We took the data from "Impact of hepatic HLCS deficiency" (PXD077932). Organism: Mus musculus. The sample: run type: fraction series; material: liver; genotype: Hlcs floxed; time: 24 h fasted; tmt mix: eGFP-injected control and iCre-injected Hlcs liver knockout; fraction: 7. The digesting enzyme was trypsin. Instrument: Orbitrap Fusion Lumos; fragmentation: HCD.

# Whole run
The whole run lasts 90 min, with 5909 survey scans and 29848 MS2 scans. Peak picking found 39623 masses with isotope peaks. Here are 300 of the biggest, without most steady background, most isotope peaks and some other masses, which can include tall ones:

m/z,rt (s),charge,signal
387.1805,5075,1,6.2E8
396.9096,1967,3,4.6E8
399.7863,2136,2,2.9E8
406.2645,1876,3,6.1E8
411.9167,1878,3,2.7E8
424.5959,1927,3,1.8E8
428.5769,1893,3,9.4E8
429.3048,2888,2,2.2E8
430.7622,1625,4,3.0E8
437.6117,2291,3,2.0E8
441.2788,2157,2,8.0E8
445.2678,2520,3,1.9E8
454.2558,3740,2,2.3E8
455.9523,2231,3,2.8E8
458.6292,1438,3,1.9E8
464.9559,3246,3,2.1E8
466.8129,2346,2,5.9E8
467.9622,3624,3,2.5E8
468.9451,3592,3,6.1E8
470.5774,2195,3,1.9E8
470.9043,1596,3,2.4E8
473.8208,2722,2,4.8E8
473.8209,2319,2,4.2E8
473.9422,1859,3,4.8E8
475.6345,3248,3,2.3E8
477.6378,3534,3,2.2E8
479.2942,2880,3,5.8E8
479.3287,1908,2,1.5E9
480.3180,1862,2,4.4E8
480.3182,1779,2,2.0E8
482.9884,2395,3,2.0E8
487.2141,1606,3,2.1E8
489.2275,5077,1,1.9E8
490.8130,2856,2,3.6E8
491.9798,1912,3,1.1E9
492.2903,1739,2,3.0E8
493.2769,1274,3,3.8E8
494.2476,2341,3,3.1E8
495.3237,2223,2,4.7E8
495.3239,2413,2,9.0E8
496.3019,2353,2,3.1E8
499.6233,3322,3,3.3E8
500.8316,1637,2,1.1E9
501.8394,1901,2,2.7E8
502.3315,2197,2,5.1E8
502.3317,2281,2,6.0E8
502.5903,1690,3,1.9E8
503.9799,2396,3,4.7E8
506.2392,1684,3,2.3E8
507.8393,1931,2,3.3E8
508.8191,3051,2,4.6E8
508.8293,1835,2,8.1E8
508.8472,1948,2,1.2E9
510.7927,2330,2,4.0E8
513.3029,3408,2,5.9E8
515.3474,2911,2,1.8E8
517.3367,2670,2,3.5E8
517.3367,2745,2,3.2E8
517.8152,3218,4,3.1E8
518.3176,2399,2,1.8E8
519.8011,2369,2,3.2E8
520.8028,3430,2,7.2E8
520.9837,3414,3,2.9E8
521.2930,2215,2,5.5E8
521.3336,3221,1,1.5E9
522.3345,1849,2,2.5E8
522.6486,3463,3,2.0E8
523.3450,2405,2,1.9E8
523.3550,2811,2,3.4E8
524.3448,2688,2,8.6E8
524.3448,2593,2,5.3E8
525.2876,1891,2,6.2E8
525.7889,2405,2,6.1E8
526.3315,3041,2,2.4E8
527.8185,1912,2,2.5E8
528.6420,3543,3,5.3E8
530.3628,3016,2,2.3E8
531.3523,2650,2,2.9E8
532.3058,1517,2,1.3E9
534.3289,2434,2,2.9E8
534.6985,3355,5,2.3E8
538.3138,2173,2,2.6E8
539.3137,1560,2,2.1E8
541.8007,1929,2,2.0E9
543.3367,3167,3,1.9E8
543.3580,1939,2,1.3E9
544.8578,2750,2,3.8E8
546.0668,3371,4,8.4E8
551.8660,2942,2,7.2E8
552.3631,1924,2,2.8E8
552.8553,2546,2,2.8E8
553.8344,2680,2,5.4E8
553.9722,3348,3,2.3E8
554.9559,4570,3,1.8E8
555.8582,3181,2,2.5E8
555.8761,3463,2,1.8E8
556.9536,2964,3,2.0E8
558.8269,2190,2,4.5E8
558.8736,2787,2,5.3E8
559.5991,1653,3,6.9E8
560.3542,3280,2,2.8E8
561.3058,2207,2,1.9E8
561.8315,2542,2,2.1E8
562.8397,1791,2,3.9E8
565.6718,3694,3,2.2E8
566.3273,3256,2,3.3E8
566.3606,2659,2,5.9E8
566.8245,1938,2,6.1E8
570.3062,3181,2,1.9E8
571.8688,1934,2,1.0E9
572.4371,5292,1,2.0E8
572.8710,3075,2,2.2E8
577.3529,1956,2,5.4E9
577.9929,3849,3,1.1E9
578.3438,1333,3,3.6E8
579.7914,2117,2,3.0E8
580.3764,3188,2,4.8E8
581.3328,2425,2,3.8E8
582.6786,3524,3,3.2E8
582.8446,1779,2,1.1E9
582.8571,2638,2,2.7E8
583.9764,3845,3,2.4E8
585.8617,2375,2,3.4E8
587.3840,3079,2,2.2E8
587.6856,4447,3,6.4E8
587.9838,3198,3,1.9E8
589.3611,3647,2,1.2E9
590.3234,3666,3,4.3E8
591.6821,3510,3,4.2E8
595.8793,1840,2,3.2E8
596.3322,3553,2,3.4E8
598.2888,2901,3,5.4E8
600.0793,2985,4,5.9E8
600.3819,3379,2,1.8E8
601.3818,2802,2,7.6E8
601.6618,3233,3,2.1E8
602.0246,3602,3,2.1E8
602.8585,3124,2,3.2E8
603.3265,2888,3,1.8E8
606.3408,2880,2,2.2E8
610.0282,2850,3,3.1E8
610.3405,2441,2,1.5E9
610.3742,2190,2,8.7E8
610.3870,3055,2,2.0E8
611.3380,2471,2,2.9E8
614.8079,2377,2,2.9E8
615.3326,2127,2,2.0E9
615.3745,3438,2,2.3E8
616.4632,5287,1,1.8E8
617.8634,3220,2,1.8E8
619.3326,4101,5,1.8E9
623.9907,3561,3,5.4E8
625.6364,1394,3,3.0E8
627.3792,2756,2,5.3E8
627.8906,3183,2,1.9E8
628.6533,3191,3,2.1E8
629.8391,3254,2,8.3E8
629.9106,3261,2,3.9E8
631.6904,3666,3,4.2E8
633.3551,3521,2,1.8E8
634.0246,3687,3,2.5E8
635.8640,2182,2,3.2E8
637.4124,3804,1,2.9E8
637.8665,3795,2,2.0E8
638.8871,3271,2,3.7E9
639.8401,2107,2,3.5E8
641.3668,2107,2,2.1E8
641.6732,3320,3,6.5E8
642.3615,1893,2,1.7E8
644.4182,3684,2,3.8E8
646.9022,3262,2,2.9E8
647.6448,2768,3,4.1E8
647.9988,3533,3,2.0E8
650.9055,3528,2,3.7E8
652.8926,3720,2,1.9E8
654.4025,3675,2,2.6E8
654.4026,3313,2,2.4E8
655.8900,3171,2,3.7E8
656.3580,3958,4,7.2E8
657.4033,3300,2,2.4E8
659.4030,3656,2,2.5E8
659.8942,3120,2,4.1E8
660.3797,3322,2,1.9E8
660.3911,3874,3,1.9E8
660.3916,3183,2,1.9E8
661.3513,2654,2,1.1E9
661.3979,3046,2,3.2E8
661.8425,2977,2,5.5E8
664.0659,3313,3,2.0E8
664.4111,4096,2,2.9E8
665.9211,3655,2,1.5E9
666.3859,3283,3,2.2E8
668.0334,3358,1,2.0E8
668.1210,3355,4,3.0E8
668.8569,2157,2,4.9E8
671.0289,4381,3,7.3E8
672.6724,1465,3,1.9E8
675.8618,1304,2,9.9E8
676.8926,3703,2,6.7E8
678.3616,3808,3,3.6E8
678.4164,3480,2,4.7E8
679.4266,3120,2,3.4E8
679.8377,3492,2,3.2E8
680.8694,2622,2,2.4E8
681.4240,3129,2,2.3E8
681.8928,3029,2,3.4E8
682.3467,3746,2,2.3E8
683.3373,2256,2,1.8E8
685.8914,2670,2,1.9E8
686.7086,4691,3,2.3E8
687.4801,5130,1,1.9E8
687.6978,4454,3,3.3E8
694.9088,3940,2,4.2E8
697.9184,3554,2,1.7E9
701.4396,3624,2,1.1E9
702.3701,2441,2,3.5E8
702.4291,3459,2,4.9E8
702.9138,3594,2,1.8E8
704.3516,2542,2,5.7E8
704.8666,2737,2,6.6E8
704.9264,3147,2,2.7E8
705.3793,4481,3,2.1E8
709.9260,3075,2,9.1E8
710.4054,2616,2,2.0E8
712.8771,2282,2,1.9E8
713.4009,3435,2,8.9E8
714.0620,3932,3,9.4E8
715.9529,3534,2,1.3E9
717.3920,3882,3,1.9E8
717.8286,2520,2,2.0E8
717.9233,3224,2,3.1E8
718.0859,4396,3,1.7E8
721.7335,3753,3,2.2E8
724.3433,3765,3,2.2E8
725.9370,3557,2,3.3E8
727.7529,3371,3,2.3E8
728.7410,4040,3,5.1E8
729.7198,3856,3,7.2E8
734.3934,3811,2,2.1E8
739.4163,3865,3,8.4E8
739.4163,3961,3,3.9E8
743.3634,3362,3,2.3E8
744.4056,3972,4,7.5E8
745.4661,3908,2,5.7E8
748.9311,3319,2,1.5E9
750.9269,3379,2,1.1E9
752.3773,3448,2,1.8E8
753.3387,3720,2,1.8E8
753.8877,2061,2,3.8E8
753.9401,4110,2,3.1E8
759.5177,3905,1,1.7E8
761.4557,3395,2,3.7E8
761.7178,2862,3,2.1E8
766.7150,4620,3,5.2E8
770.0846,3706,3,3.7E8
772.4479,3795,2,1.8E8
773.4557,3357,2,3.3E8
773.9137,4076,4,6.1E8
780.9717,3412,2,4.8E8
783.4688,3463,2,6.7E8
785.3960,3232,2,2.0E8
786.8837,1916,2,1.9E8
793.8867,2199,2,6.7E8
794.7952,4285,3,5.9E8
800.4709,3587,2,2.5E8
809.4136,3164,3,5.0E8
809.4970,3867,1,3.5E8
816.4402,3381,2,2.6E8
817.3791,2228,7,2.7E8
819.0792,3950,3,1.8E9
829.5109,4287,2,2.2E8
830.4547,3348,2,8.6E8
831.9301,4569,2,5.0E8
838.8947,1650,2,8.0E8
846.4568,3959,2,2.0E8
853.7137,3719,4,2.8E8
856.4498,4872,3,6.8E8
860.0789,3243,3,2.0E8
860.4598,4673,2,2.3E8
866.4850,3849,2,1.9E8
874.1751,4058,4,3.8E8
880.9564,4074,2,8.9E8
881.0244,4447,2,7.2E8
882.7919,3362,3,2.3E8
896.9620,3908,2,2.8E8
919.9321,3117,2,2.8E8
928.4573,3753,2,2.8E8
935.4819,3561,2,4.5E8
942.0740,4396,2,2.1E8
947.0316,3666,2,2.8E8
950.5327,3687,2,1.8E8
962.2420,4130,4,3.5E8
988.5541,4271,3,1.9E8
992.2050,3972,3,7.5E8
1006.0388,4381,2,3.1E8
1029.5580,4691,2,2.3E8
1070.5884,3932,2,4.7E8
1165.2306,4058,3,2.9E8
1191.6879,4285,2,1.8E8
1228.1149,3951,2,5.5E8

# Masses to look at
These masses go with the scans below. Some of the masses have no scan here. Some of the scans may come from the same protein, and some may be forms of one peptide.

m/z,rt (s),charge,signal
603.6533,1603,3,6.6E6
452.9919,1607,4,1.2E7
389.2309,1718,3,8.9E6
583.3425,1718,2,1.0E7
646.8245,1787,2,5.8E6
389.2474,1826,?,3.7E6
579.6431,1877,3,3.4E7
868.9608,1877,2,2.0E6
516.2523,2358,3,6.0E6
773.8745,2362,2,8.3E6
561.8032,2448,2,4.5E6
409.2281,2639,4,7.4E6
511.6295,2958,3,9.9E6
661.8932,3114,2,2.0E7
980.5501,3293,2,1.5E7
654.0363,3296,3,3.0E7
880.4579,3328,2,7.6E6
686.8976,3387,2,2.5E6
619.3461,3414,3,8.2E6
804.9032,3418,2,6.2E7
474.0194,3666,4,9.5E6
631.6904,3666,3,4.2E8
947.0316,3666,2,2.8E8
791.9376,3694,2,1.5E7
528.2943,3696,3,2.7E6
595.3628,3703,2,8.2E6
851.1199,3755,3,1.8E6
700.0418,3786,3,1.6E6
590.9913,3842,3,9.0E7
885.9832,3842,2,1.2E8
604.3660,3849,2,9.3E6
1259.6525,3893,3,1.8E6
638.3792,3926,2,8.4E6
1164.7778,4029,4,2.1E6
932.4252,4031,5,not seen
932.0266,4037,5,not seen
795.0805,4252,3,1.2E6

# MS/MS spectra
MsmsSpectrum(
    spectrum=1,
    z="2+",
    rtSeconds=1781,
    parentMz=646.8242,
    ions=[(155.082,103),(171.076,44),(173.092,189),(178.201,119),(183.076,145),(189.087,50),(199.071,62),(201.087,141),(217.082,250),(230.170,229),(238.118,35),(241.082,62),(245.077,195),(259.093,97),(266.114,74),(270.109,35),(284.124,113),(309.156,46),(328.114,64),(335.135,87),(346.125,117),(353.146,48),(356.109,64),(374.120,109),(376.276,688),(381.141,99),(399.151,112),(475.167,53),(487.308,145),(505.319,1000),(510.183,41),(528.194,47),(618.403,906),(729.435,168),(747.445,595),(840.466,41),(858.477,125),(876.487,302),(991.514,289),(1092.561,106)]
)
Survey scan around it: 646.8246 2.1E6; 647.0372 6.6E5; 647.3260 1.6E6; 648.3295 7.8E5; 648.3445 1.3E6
Assignments:
  376.276 y1
  505.319 y2
  618.403 y3
  747.445 y4
  876.487 y5
  991.514 y6
  1092.561 y7
  201.087 b2
  487.308 y2-H2O
  729.435 y4-H2O
  858.477 y5-H2O
  183.076 b2-H2O
  284.124 b3-H2O
  399.151 b4-H2O
  528.194 b5-H2O
  173.092 a2
  189.087 internal TD-CO
  199.071 internal TD-H2O
  217.082 internal TD
  241.082 internal EE-H2O
  245.077 internal DE
  259.093 internal EE
  328.114 internal TDE-H2O
  346.125 internal TDE
  356.109 internal DEE-H2O
  374.120 internal DEE
  475.167 internal TDEE
  230.170 tag ion
Candidates:
#1 EATDEELEK[+229.1629]: 99%
Source protein: Cullin-4B (Cul4b, A2A432)

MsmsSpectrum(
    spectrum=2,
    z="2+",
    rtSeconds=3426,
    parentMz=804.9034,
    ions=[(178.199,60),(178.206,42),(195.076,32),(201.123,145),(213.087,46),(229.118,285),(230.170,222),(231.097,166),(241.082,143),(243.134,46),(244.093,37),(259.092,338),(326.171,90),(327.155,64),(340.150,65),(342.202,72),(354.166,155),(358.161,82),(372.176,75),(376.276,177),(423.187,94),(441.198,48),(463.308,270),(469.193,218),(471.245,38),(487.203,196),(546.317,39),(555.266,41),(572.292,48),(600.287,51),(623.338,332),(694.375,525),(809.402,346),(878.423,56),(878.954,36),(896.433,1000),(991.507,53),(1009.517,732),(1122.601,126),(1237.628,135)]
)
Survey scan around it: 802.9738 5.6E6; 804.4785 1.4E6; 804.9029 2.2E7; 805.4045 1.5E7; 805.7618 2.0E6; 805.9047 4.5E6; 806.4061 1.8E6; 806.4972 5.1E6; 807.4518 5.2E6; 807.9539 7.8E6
Assignments:
  376.276 y1
  463.308 y2
  623.338 y3
  694.375 y4
  809.402 y5
  896.433 y6
  1009.517 y7
  1122.601 y8
  1237.628 y9
  259.092 b2
  372.176 b3
  487.203 b4
  600.287 b5
  878.423 y6-H2O
  991.507 y7-H2O
  241.082 b2-H2O
  354.166 b3-H2O
  469.193 b4-H2O
  231.097 a2
  572.292 a5
  201.123 internal LS
  229.118 internal ID
  243.134 internal EI
  340.150 internal EID-H2O
  342.202 internal IDI
  358.161 internal EID
  471.245 internal EIDI
  230.170 tag ion
Candidates:
#1 EEIDILSDAC[+57.0215]SK[+229.1629]: 99%
Source protein: Mitochondrial proton/calcium exchanger protein (Letm1, Q9Z2I0)

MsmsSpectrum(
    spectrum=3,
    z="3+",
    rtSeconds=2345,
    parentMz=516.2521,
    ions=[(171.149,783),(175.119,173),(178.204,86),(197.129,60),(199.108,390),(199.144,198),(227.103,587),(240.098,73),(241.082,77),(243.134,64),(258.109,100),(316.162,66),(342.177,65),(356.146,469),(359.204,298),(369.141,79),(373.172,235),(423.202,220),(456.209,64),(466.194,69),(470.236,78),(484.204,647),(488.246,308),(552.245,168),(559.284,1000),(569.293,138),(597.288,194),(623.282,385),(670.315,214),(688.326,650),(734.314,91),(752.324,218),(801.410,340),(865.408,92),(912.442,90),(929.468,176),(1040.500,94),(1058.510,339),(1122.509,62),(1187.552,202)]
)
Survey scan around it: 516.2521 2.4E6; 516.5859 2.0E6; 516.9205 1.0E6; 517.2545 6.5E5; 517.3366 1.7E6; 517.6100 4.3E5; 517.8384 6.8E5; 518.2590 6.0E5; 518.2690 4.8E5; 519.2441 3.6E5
Assignments:
  175.119 y1
  423.202 y3
  552.245 y4
  623.282 y5
  752.324 y6
  865.408 y7
  1122.509 y9
  199.144 b2
  359.204 y3-CH4SO
  488.246 y4-CH4SO
  559.284 y5-CH4SO
  688.326 y6-CH4SO
  734.314 y6-H2O
  801.410 y7-CH4SO
  929.468 y8-CH4SO
  1058.510 y9-CH4SO
  1187.552 y10-CH4SO
  171.149 a2
  356.146 internal PEE
  484.204 internal PEEQ
  597.288 internal PEEQL
Candidates:
#1 VVPEEQLEAETM[+15.9949]R: 99%
Source protein: Enoyl-CoA hydratase domain-containing protein 3, mitochondrial (Echdc3, Q9D7J9)

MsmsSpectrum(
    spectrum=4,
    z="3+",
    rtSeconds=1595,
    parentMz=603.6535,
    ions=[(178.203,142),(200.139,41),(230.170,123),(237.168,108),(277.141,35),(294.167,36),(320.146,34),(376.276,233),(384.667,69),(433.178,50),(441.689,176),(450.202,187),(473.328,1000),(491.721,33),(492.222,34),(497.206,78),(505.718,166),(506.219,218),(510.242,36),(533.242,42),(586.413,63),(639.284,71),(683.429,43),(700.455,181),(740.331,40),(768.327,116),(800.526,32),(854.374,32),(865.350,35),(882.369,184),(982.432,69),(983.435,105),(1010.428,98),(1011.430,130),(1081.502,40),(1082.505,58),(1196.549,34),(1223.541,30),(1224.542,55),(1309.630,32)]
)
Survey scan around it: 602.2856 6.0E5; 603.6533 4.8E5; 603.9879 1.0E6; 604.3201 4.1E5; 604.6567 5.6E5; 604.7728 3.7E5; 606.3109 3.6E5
Assignments:
  376.276 y1
  473.328 y2
  237.168 y2++
  586.413 y3
  700.455 y4
  294.167 b2
  510.242 b4
  639.284 b5
  320.146 b5++
  768.327 b6
  384.667 b6++
  882.369 b7
  441.689 b7++
  1010.428 b8
  505.718 b8++
  1223.541 b10
  683.429 y4-NH3
  277.141 b2-NH3
  865.350 b7-NH3
  433.178 b7-NH3++
  497.206 b8-NH3++
  740.331 a6
  854.374 a7
  982.432 a8
  230.170 tag ion
Candidates:
#1 HRSEEENQVNLPK[+229.1629]: 99%
Source protein: GTP cyclohydrolase 1 (Gch1, Q05915)

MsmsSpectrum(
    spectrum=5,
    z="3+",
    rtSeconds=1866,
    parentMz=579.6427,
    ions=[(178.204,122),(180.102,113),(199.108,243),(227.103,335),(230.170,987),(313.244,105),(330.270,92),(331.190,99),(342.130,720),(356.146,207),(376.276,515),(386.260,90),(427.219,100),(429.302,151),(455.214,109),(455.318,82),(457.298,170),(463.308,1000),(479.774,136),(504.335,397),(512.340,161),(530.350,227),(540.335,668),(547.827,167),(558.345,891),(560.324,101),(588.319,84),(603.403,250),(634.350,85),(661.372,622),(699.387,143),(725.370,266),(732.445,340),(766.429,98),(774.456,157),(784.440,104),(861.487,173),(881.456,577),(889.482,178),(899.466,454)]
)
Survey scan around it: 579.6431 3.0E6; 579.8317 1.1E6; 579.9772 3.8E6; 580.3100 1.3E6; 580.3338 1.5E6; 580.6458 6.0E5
Assignments:
  376.276 y1
  463.308 y2
  725.370 y4
  558.345 b3
  784.440 b5
  899.466 b6
  560.324 y3-H2O
  661.372 y4-CH4SO
  774.456 y5-CH4SO
  889.482 y6-CH4SO
  540.335 b3-H2O
  766.429 b5-H2O
  881.456 b6-H2O
  530.350 a3
  199.108 internal PE-CO
  227.103 internal PE
  342.130 internal PED
  429.302 internal AK[+229.1629]
  455.214 internal PEDL
  455.318 internal K[+229.1629]P
  699.387 internal K[+229.1629]PED
  230.170 tag ion
Candidates:
#1 EAK[+229.1629]PEDLM[+15.9949]DSK[+229.1629]: 99%
Source protein: Vesicle-associated membrane protein-associated protein B (Vapb, Q9QY76)

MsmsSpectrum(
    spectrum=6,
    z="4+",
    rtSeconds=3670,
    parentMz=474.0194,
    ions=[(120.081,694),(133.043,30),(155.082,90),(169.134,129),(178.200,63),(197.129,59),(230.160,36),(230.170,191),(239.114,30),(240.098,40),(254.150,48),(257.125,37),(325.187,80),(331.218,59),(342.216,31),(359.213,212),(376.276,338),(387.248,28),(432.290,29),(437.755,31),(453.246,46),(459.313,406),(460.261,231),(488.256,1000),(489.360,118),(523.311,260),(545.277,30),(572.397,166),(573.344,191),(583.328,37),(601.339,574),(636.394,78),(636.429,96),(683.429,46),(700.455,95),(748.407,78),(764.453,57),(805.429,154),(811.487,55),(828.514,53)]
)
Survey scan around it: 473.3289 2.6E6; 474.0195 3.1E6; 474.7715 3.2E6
Assignments:
  376.276 y1
  523.311 y2
  636.394 y3
  764.453 y4
  359.213 b1
  488.256 b2
  601.339 b3
  748.407 b4
  805.429 b5
  459.313 y2-CH4SO
  572.397 y3-CH4SO
  700.455 y4-CH4SO
  828.514 y5-CH4SO
  583.328 b3-H2O
  331.218 a1
  460.261 a2
  573.344 a3
  155.082 internal GP
  169.134 internal PV-CO
  197.129 internal PV
  254.150 internal GPV
  257.125 internal QQ
  325.187 internal PVQ
  453.246 internal PVQQ
  120.081 imm F
  230.170 tag ion
Candidates:
#1 [+229.1629]-EEIFGPVQQIM[+15.9949]K[+229.1629]: 99%
Source protein: Aldehyde dehydrogenase 1A1 (Aldh1a1, P24549) (or a close relative)

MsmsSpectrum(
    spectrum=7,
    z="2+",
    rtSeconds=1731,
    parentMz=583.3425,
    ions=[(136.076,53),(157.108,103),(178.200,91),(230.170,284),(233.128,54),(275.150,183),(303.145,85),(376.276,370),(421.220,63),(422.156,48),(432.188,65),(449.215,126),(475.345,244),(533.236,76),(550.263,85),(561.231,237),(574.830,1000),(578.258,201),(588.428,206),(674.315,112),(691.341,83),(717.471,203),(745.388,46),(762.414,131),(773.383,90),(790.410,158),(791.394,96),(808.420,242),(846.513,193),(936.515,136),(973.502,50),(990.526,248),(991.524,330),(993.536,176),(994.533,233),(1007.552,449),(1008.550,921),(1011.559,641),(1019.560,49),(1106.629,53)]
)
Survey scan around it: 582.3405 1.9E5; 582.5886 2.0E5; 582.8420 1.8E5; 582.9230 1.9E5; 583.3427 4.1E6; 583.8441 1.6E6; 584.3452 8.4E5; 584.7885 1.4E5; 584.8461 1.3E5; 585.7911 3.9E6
Assignments:
  376.276 y1
  475.345 y2
  588.428 y3
  717.471 y4
  846.513 y5
  449.215 b3
  578.258 b4
  691.341 b5
  790.410 b6
  303.145 b2-NH3
  432.188 b3-NH3
  561.231 b4-NH3
  674.315 b5-NH3
  773.383 b6-NH3
  421.220 a3
  550.263 a4
  762.414 a6
  574.830 precursor-NH3++
  422.156 internal YEE
  136.076 imm Y
  230.170 tag ion
Candidates:
#1 RYEEIVK[+229.1629]: 99%
Source protein: Elongation factor 1-alpha 1 (Eef1a1, P10126)

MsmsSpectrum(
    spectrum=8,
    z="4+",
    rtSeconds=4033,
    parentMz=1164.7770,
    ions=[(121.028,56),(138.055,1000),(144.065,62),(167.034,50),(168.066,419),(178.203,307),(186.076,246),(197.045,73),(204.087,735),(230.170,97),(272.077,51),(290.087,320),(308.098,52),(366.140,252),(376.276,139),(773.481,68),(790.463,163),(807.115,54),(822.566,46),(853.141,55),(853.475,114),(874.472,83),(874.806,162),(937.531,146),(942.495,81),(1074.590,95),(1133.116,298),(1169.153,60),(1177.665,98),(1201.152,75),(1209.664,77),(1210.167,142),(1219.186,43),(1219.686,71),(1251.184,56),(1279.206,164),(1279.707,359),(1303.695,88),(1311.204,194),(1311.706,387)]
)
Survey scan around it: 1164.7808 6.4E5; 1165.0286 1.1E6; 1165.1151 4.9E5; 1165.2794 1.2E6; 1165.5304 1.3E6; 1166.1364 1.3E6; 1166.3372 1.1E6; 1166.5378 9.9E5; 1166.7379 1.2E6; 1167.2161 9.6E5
Assignments:
  376.276 y1
  790.463 y5
  937.531 y6
  1074.590 y7
  1303.695 y9
  773.481 b5
  822.566 b6-CH4SO
  138.055 HexNAc fragment
  144.065 HexNAc fragment
  168.066 HexNAc-2H2O
  186.076 HexNAc-H2O
  204.087 HexNAc
  290.087 NeuGc-H2O
  308.098 NeuGc
  366.140 HexHexNAc
  874.472 Y1+++
  1209.664 Y0++
  1311.204 Y1++
  230.170 tag ion
  874.806 Y1+++ M+1
  1210.167 Y0++ M+1
  1311.706 Y1++ M+1
Candidates:
#1 [+229.1629]-GLM[+15.9949]LLLN[+2236.7623]DTQHFSNNVK[+229.1629] with an M+1 precursor: 90%
Source protein: Inter alpha-trypsin inhibitor, heavy chain 4 (Itih4, A6X935)

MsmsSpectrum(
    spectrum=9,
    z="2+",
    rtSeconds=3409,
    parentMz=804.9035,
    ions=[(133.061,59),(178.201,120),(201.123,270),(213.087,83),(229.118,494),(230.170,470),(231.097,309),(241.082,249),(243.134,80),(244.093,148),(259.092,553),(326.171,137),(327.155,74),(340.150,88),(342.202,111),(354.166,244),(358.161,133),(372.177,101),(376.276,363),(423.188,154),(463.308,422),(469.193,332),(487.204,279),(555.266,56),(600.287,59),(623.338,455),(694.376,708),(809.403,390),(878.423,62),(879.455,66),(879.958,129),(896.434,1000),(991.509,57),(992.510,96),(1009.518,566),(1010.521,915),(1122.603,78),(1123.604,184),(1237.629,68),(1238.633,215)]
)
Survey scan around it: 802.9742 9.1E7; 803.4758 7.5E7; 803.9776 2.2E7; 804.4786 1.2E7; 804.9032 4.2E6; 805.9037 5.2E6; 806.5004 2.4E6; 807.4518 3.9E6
Same precursor as scan 2 and at about the same time. The peaks in common include scan 2's y2, y3, y4, y5, y6, y7, y8 and y9.
Assignments:
  376.276 y1
  463.308 y2
  623.338 y3
  694.376 y4
  809.403 y5
  896.434 y6
  1009.518 y7
  1122.603 y8
  1237.629 y9
  259.092 b2
  372.177 b3
  487.204 b4
  600.287 b5
  878.423 y6-H2O
  991.509 y7-H2O
  241.082 b2-H2O
  354.166 b3-H2O
  469.193 b4-H2O
  231.097 a2
  201.123 internal LS
  229.118 internal ID
  243.134 internal EI
  340.150 internal EID-H2O
  342.202 internal IDI
  358.161 internal EID
  230.170 tag ion
Candidates:
#1 EEIDILSDAC[+57.0215]SK[+229.1629]: 99%
Source protein: Mitochondrial proton/calcium exchanger protein (Letm1, Q9Z2I0)

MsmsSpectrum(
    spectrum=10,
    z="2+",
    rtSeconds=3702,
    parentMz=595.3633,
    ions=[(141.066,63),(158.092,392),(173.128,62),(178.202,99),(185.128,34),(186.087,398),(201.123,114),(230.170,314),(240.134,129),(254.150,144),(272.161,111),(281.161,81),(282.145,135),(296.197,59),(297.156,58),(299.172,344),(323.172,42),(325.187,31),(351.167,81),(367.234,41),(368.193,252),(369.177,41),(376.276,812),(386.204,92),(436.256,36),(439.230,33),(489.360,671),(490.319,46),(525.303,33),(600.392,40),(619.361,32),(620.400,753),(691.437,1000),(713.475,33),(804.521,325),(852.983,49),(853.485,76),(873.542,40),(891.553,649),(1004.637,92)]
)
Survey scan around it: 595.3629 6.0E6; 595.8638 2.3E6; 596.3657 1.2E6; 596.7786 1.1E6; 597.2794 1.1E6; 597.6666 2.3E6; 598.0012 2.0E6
Assignments:
  376.276 y1
  489.360 y2
  620.400 y3
  691.437 y4
  804.521 y5
  891.553 y6
  1004.637 y7
  186.087 b2
  299.172 b3
  386.204 b4
  873.542 y6-H2O
  281.161 b3-H2O
  282.145 b3-NH3
  368.193 b4-H2O
  369.177 b4-NH3
  158.092 a2
  173.128 internal LS-CO
  185.128 internal AL
  201.123 internal LS
  254.150 internal ALS-H2O
  272.161 internal ALS
  230.170 tag ion
Candidates:
#1 NALSLAMLK[+229.1629]: 99%
Source protein: Enoyl-CoA hydratase domain-containing protein 3, mitochondrial (Echdc3, Q9D7J9)

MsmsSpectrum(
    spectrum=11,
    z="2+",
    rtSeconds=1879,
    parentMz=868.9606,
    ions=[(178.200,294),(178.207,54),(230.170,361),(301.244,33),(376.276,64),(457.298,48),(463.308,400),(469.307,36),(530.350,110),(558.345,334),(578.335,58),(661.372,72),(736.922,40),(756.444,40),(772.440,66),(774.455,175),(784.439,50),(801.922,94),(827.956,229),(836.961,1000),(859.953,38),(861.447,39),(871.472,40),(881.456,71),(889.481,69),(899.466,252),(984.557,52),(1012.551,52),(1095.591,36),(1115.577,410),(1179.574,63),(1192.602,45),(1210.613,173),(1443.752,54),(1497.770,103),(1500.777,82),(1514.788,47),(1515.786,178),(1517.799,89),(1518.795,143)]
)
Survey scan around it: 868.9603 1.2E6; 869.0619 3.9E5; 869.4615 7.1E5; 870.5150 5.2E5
Same neutral mass as scan 5, in a different charge state and at about the same time. The peaks in common include that scan's b3, b5, b6, y1 and y2.
Assignments:
  376.276 y1
  463.308 y2
  578.335 y3
  1179.574 y8
  558.345 b3
  784.439 b5
  899.466 b6
  1012.551 b7
  661.372 y4-CH4SO
  774.455 y5-CH4SO
  889.481 y6-CH4SO
  1115.577 y8-CH4SO
  881.456 b6-H2O
  1095.591 b8-CH4SO
  1210.613 b9-CH4SO
  530.350 a3
  756.444 a5
  871.472 a6
  984.557 a7
  836.961 precursor-CH4SO++
  859.953 precursor-H2O++
  230.170 tag ion
Candidates:
#1 EAK[+229.1629]PEDLM[+15.9949]DSK[+229.1629]: 99%
Source protein: Vesicle-associated membrane protein-associated protein B (Vapb, Q9QY76)

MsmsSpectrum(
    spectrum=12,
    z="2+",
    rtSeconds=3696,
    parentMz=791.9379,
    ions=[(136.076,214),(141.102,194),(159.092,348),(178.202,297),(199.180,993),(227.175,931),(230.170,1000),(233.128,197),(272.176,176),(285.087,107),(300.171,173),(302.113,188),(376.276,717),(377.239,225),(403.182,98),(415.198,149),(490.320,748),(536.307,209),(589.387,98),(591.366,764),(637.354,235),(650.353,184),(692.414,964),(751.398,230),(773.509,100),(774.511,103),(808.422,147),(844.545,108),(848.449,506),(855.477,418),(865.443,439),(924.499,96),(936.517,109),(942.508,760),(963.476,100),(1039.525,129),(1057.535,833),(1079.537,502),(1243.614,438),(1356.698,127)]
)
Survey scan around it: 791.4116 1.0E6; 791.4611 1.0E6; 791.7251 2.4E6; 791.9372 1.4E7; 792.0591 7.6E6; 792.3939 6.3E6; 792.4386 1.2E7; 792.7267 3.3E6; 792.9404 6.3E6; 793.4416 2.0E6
Assignments:
  376.276 y1
  490.320 y2
  591.366 y3
  692.414 y4
  855.477 y5
  942.508 y6
  1057.535 y7
  1243.614 y8
  1356.698 y9
  227.175 b2
  924.499 y6-H2O
  1039.525 y7-H2O
  199.180 a2
  272.176 internal IW-CO
  300.171 internal IW
  302.113 internal WD
  415.198 internal IWD
  136.076 imm Y
  159.092 imm W
  230.170 tag ion
Candidates:
#1 LIIWDSYTTNK[+229.1629]: 99%
Source protein: Guanine nucleotide-binding protein G(I)/G(S)/G(T) subunit beta-2 (Gnb2, P62880) (or a close relative)

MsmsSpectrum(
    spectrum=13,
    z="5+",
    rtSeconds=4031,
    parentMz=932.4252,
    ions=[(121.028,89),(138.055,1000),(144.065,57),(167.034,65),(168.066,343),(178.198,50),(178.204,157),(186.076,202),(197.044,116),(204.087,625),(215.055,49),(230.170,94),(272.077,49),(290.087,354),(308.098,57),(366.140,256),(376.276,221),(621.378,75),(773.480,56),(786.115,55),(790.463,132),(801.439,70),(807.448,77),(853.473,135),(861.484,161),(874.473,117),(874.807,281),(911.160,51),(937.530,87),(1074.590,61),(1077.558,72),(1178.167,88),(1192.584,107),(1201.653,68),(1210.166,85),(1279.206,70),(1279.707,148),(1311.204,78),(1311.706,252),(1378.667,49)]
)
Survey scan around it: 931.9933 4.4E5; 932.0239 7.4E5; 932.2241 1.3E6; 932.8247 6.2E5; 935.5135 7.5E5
Assignments: nothing assigned
Candidates: no reliable match

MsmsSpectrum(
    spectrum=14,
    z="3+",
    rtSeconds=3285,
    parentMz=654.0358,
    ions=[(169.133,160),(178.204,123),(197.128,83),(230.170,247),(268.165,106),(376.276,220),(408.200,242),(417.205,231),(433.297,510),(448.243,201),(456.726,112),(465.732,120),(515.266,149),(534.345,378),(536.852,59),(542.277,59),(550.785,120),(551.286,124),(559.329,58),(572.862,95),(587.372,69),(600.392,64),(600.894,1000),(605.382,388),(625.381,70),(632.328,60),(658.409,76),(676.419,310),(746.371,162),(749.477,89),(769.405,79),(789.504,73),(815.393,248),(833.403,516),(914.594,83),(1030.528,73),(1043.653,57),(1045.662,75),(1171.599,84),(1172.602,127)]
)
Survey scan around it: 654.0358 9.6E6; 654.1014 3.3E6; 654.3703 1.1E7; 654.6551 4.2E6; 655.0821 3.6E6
Assignments:
  376.276 y1
  433.297 y2
  534.345 y3
  605.382 y4
  676.419 y5
  789.504 y6
  448.243 b2
  632.328 b4
  746.371 b5
  833.403 b6
  1171.599 b10
  587.372 y4-H2O
  658.409 y5-H2O
  769.405 b6-CH4SO
  815.393 b6-H2O
  169.133 internal PV-CO
  197.128 internal PV
  268.165 internal PVA
  230.170 tag ion
Candidates:
#1 [+229.1629]-AM[+15.9949]PSNSPVAALAATGK[+229.1629]: 99%
Source protein: Vesicle-associated membrane protein-associated protein B (Vapb, Q9QY76)

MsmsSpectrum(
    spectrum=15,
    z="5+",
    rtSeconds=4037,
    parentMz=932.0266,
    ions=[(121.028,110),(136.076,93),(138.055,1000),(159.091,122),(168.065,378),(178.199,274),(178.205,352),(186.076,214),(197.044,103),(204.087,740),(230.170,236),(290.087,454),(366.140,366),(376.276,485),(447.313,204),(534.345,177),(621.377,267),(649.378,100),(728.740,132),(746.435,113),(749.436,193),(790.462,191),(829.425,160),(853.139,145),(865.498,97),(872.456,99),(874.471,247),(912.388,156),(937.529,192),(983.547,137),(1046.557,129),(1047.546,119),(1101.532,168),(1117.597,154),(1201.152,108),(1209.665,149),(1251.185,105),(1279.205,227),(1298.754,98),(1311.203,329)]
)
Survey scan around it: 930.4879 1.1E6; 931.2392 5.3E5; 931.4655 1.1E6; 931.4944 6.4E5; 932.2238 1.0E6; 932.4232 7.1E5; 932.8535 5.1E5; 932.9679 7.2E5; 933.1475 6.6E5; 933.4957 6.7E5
Assignments: nothing assigned
Candidates: unassigned

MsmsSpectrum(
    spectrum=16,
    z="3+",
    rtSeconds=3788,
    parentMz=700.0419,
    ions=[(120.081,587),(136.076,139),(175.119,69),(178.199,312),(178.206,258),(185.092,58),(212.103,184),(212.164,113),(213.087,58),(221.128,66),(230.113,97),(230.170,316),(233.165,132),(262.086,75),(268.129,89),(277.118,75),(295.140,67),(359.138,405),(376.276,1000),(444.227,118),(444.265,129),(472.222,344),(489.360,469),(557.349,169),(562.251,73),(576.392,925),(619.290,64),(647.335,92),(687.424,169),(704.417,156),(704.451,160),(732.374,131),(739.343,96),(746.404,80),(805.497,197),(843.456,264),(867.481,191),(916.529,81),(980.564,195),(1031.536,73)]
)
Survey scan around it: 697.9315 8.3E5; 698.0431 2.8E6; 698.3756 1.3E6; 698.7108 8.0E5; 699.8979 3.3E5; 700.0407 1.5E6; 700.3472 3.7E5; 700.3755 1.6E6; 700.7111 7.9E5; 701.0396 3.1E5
Assignments:
  376.276 y1
  489.360 y2
  576.392 y3
  704.451 y4
  805.497 y5
  619.290 b5
  732.374 b6
  687.424 y4-NH3
  916.529 y6-H2O
  233.165 a2
  185.092 internal PS
  212.103 internal PN
  230.113 internal TQ
  262.086 internal NM[+15.9949]
  277.118 internal FE
  359.138 internal PNM[+15.9949]
  472.222 internal PNM[+15.9949]L
  562.251 internal PSTFE
  120.081 imm F
  230.170 tag ion
Candidates:
#1 LFPNM[+15.9949]LPSTFETQSIK[+229.1629]: 85%
Source protein: Mitochondrial proton/calcium exchanger protein (Letm1, Q9Z2I0)

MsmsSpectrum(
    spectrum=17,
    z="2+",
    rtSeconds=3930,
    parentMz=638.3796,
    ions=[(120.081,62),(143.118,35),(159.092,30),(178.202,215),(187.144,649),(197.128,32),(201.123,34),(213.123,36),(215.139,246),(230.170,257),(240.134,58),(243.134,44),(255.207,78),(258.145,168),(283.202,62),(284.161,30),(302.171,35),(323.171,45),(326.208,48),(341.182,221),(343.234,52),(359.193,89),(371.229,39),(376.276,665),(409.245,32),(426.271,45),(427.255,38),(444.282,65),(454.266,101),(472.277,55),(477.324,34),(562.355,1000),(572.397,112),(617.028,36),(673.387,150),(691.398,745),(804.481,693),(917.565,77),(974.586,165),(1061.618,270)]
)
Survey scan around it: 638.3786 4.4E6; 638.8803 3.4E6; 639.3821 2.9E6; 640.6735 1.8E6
Assignments:
  376.276 y1
  562.355 y2
  691.398 y3
  804.481 y4
  917.565 y5
  974.586 y6
  1061.618 y7
  215.139 b2
  302.171 b3
  359.193 b4
  472.277 b5
  673.387 y3-H2O
  197.128 b2-H2O
  284.161 b3-H2O
  341.182 b4-H2O
  454.266 b5-H2O
  187.144 a2
  444.282 a5
  201.123 internal LS
  240.134 internal LSG-H2O
  243.134 internal LE
  258.145 internal LSG
  371.229 internal LSGL
  159.092 imm W
  230.170 tag ion
Candidates:
#1 TLSGLLEWK[+229.1629]: 99%
Source protein: Heterogeneous nuclear ribonucleoprotein L-like (Hnrnpll, Q921F4)

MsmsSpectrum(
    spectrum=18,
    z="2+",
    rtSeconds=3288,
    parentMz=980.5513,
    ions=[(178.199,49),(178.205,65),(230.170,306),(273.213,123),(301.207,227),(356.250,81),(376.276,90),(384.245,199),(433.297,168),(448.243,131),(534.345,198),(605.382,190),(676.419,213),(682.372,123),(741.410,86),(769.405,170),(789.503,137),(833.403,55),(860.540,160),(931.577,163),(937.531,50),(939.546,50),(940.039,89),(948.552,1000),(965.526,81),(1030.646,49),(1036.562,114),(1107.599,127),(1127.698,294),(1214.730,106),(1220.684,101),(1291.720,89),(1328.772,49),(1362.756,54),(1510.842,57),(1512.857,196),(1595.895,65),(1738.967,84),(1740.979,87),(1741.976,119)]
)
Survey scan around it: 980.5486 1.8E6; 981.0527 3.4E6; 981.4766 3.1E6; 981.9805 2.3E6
Same neutral mass as scan 14, at another charge and at about the same time. The peaks in common include that scan's b2, b6, y1, y2, y3, y4, y5 and y6.
Assignments:
  376.276 y1
  433.297 y2
  534.345 y3
  605.382 y4
  676.419 y5
  789.503 y6
  860.540 y7
  931.577 y8
  1030.646 y9
  1127.698 y10
  1214.730 y11
  1328.772 y12
  1512.857 y14
  301.207 b1
  448.243 b2
  833.403 b6
  1595.895 y15-CH4SO
  384.245 b2-CH4SO
  682.372 b5-CH4SO
  769.405 b6-CH4SO
  965.526 b8-CH4SO
  1036.562 b9-CH4SO
  1107.599 b10-CH4SO
  1220.684 b11-CH4SO
  1291.720 b12-CH4SO
  1362.756 b13-CH4SO
  273.213 a1
  948.552 precursor-CH4SO++
  230.170 tag ion
Candidates:
#1 [+229.1629]-AM[+15.9949]PSNSPVAALAATGK[+229.1629]: 99%
Source protein: Vesicle-associated membrane protein-associated protein B (Vapb, Q9QY76)

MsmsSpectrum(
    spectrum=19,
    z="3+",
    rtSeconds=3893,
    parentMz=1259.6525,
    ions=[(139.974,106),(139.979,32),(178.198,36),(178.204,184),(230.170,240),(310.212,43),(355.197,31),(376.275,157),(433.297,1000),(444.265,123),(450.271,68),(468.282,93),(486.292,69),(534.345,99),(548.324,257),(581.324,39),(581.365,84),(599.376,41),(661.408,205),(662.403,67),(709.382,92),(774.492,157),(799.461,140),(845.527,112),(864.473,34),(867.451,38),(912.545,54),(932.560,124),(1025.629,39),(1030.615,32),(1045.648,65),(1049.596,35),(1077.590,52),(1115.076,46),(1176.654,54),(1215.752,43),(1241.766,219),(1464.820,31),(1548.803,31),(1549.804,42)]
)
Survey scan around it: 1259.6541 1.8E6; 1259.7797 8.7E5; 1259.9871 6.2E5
Assignments: nothing assigned
Candidates: unassigned

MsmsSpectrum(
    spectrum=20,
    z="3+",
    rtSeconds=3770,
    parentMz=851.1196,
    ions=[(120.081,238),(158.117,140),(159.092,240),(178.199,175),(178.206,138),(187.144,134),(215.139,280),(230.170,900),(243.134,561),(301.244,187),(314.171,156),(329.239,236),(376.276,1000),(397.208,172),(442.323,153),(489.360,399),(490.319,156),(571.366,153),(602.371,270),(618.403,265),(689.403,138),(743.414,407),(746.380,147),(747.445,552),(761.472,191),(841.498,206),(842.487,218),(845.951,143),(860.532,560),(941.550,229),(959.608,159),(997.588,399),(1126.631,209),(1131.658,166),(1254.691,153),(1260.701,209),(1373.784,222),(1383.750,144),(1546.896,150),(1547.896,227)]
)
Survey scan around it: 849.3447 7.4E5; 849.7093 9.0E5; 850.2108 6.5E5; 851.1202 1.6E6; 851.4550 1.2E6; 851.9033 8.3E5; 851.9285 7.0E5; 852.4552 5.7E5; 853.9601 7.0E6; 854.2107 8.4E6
Assignments:
  376.276 y1
  489.360 y2
  618.403 y3
  747.445 y4
  860.532 y5
  997.588 y6
  1126.631 y7
  1254.691 y8
  243.134 b2
  314.171 b3
  397.208 b4-H2O
  215.139 a2
  230.170 tag ion
Candidates:
#1 LEATLQEEAAIQQEHLEELK[+229.1629]: 99%
Source protein: Mitochondrial proton/calcium exchanger protein (Letm1, Q9Z2I0)

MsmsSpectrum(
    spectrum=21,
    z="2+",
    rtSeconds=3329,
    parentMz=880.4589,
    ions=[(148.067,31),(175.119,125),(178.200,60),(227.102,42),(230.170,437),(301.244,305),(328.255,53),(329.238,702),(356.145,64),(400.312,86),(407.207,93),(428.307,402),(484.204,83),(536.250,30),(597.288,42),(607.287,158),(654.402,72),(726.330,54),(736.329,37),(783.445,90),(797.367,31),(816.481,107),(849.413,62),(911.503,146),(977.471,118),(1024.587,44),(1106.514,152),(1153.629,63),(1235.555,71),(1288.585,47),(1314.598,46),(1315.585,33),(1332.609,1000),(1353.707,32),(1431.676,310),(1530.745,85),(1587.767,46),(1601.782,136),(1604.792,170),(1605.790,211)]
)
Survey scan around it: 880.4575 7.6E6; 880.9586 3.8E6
Assignments:
  175.119 y1
  407.207 y3
  536.250 y4
  607.287 y5
  736.329 y6
  849.413 y7
  977.471 y8
  1106.514 y9
  1235.555 y10
  1332.609 y11
  1431.676 y12
  329.238 b1
  428.307 b2
  654.402 b4
  783.445 b5
  911.503 b6
  1024.587 b7
  1153.629 b8
  1353.707 b10
  1314.598 y11-H2O
  1315.585 y11-NH3
  301.244 a1
  400.312 a2
  227.102 internal PE
  356.145 internal PEE
  484.204 internal PEEQ
  597.288 internal PEEQL
  726.330 internal PEEQLE
  230.170 tag ion
Candidates:
#1 [+229.1629]-VVPEEQLEAETMR: 99%
Source protein: Enoyl-CoA hydratase domain-containing protein 3, mitochondrial (Echdc3, Q9D7J9)

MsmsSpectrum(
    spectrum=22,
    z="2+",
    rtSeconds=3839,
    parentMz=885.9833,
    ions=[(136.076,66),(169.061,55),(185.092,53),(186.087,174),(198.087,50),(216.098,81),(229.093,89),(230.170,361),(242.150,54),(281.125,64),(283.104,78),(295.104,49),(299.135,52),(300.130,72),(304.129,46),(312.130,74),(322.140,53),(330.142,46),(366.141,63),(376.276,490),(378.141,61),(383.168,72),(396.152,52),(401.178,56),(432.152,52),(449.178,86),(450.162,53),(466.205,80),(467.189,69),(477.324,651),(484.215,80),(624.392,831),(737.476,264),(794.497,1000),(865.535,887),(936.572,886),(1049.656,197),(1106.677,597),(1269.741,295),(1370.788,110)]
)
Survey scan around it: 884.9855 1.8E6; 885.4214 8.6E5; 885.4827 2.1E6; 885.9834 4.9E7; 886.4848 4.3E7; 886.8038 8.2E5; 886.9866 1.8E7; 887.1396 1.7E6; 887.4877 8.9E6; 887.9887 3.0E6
Assignments:
  376.276 y1
  477.324 y2
  624.392 y3
  737.476 y4
  794.497 y5
  865.535 y6
  936.572 y7
  1049.656 y8
  1106.677 y9
  1269.741 y10
  1370.788 y11
  186.087 b2
  300.130 b3
  401.178 b4
  169.061 b2-NH3
  283.104 b3-NH3
  383.168 b4-H2O
  484.215 b5-H2O
  198.087 internal NT-H2O
  216.098 internal NT
  229.093 internal NN
  242.150 internal GLA
  304.129 internal TYG-H2O
  312.130 internal NNT-H2O
  322.140 internal TYG
  330.142 internal NNT
  136.076 imm Y
  230.170 tag ion
Candidates:
#1 ANNTTYGLAAGLFTK[+229.1629]: 99%
Source protein: Aldehyde dehydrogenase 1A1 (Aldh1a1, P24549)

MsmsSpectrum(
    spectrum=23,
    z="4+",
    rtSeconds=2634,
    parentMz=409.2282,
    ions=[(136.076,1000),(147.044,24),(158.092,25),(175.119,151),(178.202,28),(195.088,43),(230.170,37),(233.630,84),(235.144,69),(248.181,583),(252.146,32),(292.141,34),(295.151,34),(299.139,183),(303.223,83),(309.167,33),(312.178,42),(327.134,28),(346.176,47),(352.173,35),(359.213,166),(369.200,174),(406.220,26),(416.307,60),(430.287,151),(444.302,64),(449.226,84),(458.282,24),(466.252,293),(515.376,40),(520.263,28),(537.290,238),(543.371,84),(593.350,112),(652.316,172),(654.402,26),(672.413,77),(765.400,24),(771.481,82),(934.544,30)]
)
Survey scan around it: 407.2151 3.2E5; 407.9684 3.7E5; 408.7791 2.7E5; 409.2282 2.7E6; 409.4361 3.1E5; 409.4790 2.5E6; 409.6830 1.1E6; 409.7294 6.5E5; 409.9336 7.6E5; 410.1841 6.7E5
Assignments:
  175.119 y1
  312.178 y2
  369.200 y3
  466.252 y4
  233.630 y4++
  537.290 y5
  652.316 y6
  765.400 y7
  158.092 y1-NH3
  295.151 y2-NH3
  352.173 y3-NH3
  449.226 y4-NH3
  520.263 y5-NH3
  195.088 internal GH
  292.141 internal PGH
  136.076 imm Y
  230.170 tag ion
Candidates:
#1 [+229.1629]-YYVTIIDAPGHR: 99%
Source protein: Elongation factor 1-alpha 1 (Eef1a1, P10126)

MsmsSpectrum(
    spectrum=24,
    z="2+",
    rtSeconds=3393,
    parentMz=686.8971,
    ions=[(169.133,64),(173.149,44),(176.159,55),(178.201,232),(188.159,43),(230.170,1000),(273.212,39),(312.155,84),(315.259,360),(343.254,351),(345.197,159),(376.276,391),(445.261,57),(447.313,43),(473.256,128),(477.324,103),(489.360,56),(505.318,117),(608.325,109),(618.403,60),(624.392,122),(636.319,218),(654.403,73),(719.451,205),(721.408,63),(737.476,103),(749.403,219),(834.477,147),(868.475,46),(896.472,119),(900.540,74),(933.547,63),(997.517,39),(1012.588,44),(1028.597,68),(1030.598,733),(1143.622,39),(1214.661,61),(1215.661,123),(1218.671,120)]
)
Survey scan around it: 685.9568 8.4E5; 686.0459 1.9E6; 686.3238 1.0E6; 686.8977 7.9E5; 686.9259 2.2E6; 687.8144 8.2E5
Assignments:
  376.276 y1
  477.324 y2
  624.392 y3
  737.476 y4
  900.540 y5
  1028.597 y6
  345.197 b1
  473.256 b2
  636.319 b3
  749.403 b4
  896.472 b5
  997.517 b6
  445.261 a2
  608.325 a3
  721.408 a4
  868.475 a5
  230.170 tag ion
Candidates:
#1 [+229.1629]-DQYLFTK[+229.1629]: 99%
Source protein: Mitochondrial inner membrane m-AAA protease component paraplegin (Spg7, Q3ULF4)

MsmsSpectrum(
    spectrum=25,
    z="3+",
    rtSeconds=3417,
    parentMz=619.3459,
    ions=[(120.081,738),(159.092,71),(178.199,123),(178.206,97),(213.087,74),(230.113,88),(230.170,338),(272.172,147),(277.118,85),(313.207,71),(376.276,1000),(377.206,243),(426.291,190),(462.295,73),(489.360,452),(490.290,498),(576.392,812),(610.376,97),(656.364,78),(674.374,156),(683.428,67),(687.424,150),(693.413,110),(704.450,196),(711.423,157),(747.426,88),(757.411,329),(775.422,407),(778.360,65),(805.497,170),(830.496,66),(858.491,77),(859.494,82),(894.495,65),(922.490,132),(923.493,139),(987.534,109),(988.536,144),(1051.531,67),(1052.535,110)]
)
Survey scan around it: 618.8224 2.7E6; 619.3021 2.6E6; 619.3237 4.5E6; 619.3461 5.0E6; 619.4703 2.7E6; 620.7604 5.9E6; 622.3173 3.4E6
Against scan 16, the neutral mass is about 242.09 Da lighter. Recurring here: scan 16's y1, y2, y3, y4 and y5. Moved by the same mass: that scan's b5 to 377.206 (b1 here), b6 to 490.290 (b2 here).
Assignments:
  376.276 y1
  489.360 y2
  576.392 y3
  704.450 y4
  805.497 y5
  377.206 b1
  490.290 b2
  674.374 b4
  775.422 b5
  922.490 b6
  1051.531 b7
  687.424 y4-NH3
  426.291 b2-CH4SO
  610.376 b4-CH4SO
  656.364 b4-H2O
  711.423 b5-CH4SO
  757.411 b5-H2O
  858.491 b6-CH4SO
  987.534 b7-CH4SO
  462.295 a2
  747.426 a5
  894.495 a6
  230.113 internal TQ
  277.118 internal FE
  120.081 imm F
  230.170 tag ion
  859.494 b6-CH4SO M+1
  923.493 b6 M+1
Candidates:
#1 [+229.1629]-M[+15.9949]LPSTFETQSIK[+229.1629]: 99%
Source protein: Mitochondrial proton/calcium exchanger protein (Letm1, Q9Z2I0)

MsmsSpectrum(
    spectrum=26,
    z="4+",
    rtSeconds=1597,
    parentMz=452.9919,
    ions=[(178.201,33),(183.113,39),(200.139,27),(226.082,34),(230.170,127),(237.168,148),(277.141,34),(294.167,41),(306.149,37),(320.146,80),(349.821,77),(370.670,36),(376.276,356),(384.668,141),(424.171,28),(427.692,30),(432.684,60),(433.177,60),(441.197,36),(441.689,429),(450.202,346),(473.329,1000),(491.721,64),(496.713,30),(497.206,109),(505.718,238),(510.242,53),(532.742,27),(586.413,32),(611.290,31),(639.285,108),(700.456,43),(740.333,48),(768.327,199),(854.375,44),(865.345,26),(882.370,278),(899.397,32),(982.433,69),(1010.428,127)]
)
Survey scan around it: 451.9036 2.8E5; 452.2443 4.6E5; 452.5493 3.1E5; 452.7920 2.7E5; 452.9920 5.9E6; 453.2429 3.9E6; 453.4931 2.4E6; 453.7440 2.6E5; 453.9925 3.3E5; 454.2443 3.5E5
Same neutral mass as scan 4, in a different charge state and at about the same time. Shared peaks include that scan's b7++, b8, b8++, y1, y2, y2++, y3 and y4.
Assignments:
  376.276 y1
  473.329 y2
  237.168 y2++
  586.413 y3
  700.456 y4
  294.167 b2
  510.242 b4
  639.285 b5
  320.146 b5++
  768.327 b6
  384.668 b6++
  882.370 b7
  441.689 b7++
  1010.428 b8
  505.718 b8++
  277.141 b2-NH3
  865.345 b7-NH3
  432.684 b7-H2O++
  433.177 b7-NH3++
  496.713 b8-H2O++
  497.206 b8-NH3++
  611.290 a5
  740.333 a6
  854.375 a7
  982.433 a8
  230.170 tag ion
Candidates:
#1 HRSEEENQVNLPK[+229.1629]: 99%
Source protein: GTP cyclohydrolase 1 (Gch1, Q05915)

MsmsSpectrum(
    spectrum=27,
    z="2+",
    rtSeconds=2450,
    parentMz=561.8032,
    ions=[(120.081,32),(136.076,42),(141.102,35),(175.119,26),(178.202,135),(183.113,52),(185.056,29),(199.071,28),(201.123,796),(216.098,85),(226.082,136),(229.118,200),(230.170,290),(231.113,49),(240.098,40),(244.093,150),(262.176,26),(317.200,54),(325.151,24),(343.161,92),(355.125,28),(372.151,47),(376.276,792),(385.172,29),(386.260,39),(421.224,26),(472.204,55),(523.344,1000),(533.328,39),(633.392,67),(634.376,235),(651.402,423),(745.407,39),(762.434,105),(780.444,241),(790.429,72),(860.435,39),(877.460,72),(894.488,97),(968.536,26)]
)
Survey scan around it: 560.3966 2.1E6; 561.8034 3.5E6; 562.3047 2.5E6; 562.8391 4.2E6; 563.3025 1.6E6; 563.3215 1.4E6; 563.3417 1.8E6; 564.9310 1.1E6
Assignments:
  376.276 y1
  523.344 y2
  651.402 y3
  780.444 y4
  894.488 y5
  229.118 b2
  343.161 b3
  472.204 b4
  633.392 y3-H2O
  634.376 y3-NH3
  762.434 y4-H2O
  877.460 y5-NH3
  325.151 b3-H2O
  201.123 a2
  216.098 internal NE-CO
  226.082 internal NE-H2O
  244.093 internal NE
  372.151 internal NEQ
  120.081 imm F
  230.170 tag ion
Candidates:
#1 DLNEQFK[+229.1629]: 99%
Source protein: Cullin-1 (Cul1, Q9WTX6)

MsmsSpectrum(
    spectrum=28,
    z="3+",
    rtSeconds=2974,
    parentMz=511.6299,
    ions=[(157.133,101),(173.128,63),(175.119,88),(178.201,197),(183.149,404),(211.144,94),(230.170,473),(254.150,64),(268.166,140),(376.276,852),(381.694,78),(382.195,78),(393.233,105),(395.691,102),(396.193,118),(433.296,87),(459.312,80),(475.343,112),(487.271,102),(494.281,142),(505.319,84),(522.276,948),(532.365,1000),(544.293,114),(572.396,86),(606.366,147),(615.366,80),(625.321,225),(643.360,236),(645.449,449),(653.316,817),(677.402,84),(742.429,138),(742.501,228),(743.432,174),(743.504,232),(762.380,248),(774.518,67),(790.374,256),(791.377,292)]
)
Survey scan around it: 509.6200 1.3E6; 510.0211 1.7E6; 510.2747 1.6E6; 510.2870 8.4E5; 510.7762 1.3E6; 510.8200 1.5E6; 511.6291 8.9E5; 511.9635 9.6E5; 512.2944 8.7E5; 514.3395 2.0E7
Assignments: nothing assigned
Candidates: not identified
Seems to contain ions of: [+229.1629]-YEMHPLGVK[+229.1629] (3+, m/z 511.30): y1 376.276, y2 475.343, b2 522.276, y3 532.365, y4 645.449, b3 653.316, y5 742.501, b4 790.374

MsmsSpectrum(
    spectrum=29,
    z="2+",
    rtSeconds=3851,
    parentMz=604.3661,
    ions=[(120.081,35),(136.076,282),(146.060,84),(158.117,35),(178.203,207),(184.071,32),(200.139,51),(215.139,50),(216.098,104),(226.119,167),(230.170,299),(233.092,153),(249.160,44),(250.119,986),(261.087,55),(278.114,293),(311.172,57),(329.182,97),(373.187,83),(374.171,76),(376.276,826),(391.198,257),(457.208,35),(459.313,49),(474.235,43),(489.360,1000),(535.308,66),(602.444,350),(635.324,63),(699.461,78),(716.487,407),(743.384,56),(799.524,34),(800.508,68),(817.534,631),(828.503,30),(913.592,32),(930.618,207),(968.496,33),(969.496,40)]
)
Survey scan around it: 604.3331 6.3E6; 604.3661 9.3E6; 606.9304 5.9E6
Assignments:
  376.276 y1
  489.360 y2
  602.444 y3
  716.487 y4
  817.534 y5
  930.618 y6
  278.114 b2
  391.198 b3
  699.461 y4-NH3
  799.524 y5-H2O
  800.508 y5-NH3
  913.592 y6-NH3
  261.087 b2-NH3
  373.187 b3-H2O
  374.171 b3-NH3
  474.235 b4-H2O
  250.119 a2
  215.139 internal LT
  216.098 internal TN
  311.172 internal LTN-H2O
  329.182 internal LTN
  136.076 imm Y
  230.170 tag ion
Candidates:
#1 NYLTNLLK[+229.1629]: 99%
Source protein: Cullin-1 (Cul1, Q9WTX6)

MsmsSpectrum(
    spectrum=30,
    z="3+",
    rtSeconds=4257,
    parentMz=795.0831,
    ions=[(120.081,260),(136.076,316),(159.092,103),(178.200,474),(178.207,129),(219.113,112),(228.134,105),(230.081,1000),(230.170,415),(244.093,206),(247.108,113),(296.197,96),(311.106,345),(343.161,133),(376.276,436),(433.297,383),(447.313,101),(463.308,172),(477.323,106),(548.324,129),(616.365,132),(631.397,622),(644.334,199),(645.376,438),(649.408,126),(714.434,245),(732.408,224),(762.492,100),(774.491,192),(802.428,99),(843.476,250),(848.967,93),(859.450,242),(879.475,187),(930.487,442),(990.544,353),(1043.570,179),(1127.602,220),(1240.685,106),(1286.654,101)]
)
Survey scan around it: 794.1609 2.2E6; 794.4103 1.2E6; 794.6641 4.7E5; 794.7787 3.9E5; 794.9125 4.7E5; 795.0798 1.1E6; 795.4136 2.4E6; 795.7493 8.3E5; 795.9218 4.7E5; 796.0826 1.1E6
Assignments:
  376.276 y1
  433.297 y2
  548.324 y3
  645.376 y4
  732.408 y5
  879.475 y6
  616.365 b3
  802.428 b5
  859.450 b6
  930.487 b7
  1043.570 b8
  1286.654 b10
  244.093 internal GEG
  343.161 internal VGEG
  120.081 imm F
  159.092 imm W
  230.170 tag ion
Candidates:
#1 [+229.1629]-WTVGEGALNEFAFSPDGK[+229.1629]: 99%
Source protein: WD repeat-containing protein 20 (Wdr20, Q9D5R2)

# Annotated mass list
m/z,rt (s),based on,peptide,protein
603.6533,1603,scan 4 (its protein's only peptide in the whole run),HRSEEENQVNLPK[+229.1629],Gch1 (rests on one peptide)
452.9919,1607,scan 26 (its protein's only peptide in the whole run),HRSEEENQVNLPK[+229.1629],Gch1 (rests on one peptide)
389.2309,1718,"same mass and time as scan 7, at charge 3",RYEEIVK[+229.1629],Eef1a1
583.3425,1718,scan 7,RYEEIVK[+229.1629],Eef1a1
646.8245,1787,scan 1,EATDEELEK[+229.1629],Cul4b
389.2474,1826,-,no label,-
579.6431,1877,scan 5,EAK[+229.1629]PEDLM[+15.9949]DSK[+229.1629],Vapb
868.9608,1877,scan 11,EAK[+229.1629]PEDLM[+15.9949]DSK[+229.1629],Vapb
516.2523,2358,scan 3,VVPEEQLEAETM[+15.9949]R,Echdc3
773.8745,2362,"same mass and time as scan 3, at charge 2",VVPEEQLEAETM[+15.9949]R,Echdc3
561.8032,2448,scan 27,DLNEQFK[+229.1629],Cul1
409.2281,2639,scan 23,[+229.1629]-YYVTIIDAPGHR,Eef1a1
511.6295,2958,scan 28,no label,-
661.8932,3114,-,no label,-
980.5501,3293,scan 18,[+229.1629]-AM[+15.9949]PSNSPVAALAATGK[+229.1629],Vapb
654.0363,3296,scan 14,[+229.1629]-AM[+15.9949]PSNSPVAALAATGK[+229.1629],Vapb
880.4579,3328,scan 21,[+229.1629]-VVPEEQLEAETMR,Echdc3
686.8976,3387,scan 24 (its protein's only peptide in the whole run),[+229.1629]-DQYLFTK[+229.1629],Spg7 (rests on one peptide)
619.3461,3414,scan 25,[+229.1629]-M[+15.9949]LPSTFETQSIK[+229.1629],Letm1
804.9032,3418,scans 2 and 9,EEIDILSDAC[+57.0215]SK[+229.1629],Letm1
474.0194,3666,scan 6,[+229.1629]-EEIFGPVQQIM[+15.9949]K[+229.1629],Aldh1a1 (or a close relative)
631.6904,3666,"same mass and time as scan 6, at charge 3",[+229.1629]-EEIFGPVQQIM[+15.9949]K[+229.1629],Aldh1a1 (or a close relative)
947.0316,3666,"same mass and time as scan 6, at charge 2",[+229.1629]-EEIFGPVQQIM[+15.9949]K[+229.1629],Aldh1a1 (or a close relative)
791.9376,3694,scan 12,LIIWDSYTTNK[+229.1629],Gnb2 (or a close relative)
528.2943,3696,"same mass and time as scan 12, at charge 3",LIIWDSYTTNK[+229.1629],Gnb2 (or a close relative)
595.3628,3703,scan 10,NALSLAMLK[+229.1629],Echdc3
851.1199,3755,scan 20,LEATLQEEAAIQQEHLEELK[+229.1629],Letm1
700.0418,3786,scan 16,LFPNM[+15.9949]LPSTFETQSIK[+229.1629],Letm1
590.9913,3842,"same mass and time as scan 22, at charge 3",ANNTTYGLAAGLFTK[+229.1629],Aldh1a1
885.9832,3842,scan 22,ANNTTYGLAAGLFTK[+229.1629],Aldh1a1
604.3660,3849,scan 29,NYLTNLLK[+229.1629],Cul1
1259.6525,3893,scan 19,no label,-
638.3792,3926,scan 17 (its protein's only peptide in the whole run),TLSGLLEWK[+229.1629],Hnrnpll (rests on one peptide)
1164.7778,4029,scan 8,[+229.1629]-GLM[+15.9949]LLLN[+2236.7623]DTQHFSNNVK[+229.1629] with an M+1 precursor,Itih4
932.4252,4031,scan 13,no label,-
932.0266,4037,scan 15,no label,-
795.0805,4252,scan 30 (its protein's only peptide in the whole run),[+229.1629]-WTVGEGALNEFAFSPDGK[+229.1629],Wdr20 (rests on one peptide)

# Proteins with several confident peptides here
- Scans 2, 9, 16, 20 and 25: 4 peptides of Mitochondrial proton/calcium exchanger protein (Letm1, Q9Z2I0). These scans cover residues 230-245, 465-484 and 542-553 of its 738 residues.
- Scans 3, 10 and 21: 2 peptides of Enoyl-CoA hydratase domain-containing protein 3, mitochondrial (Echdc3, Q9D7J9). These scans cover residues 68-76 and 223-235 of its 300 residues.
- Scans 5, 11, 14 and 18: 2 peptides of Vesicle-associated membrane protein-associated protein B (Vapb, Q9QY76). These scans cover residues 108-118 and 201-216 of its 243 residues.
- Scans 6 and 22: 2 peptides of Aldehyde dehydrogenase 1A1 (Aldh1a1, P24549). These scans cover residues 399-410 and 421-435 of its 501 residues. 1 of the peptides could also come from a close relative.
- Scans 7 and 23: 2 peptides of Elongation factor 1-alpha 1 (Eef1a1, P10126). These scans cover residues 85-96 and 166-172 of its 462 residues.
- Scans 27 and 29: 2 peptides of Cullin-1 (Cul1, Q9WTX6). These scans cover residues 98-105 and 516-522 of its 776 residues.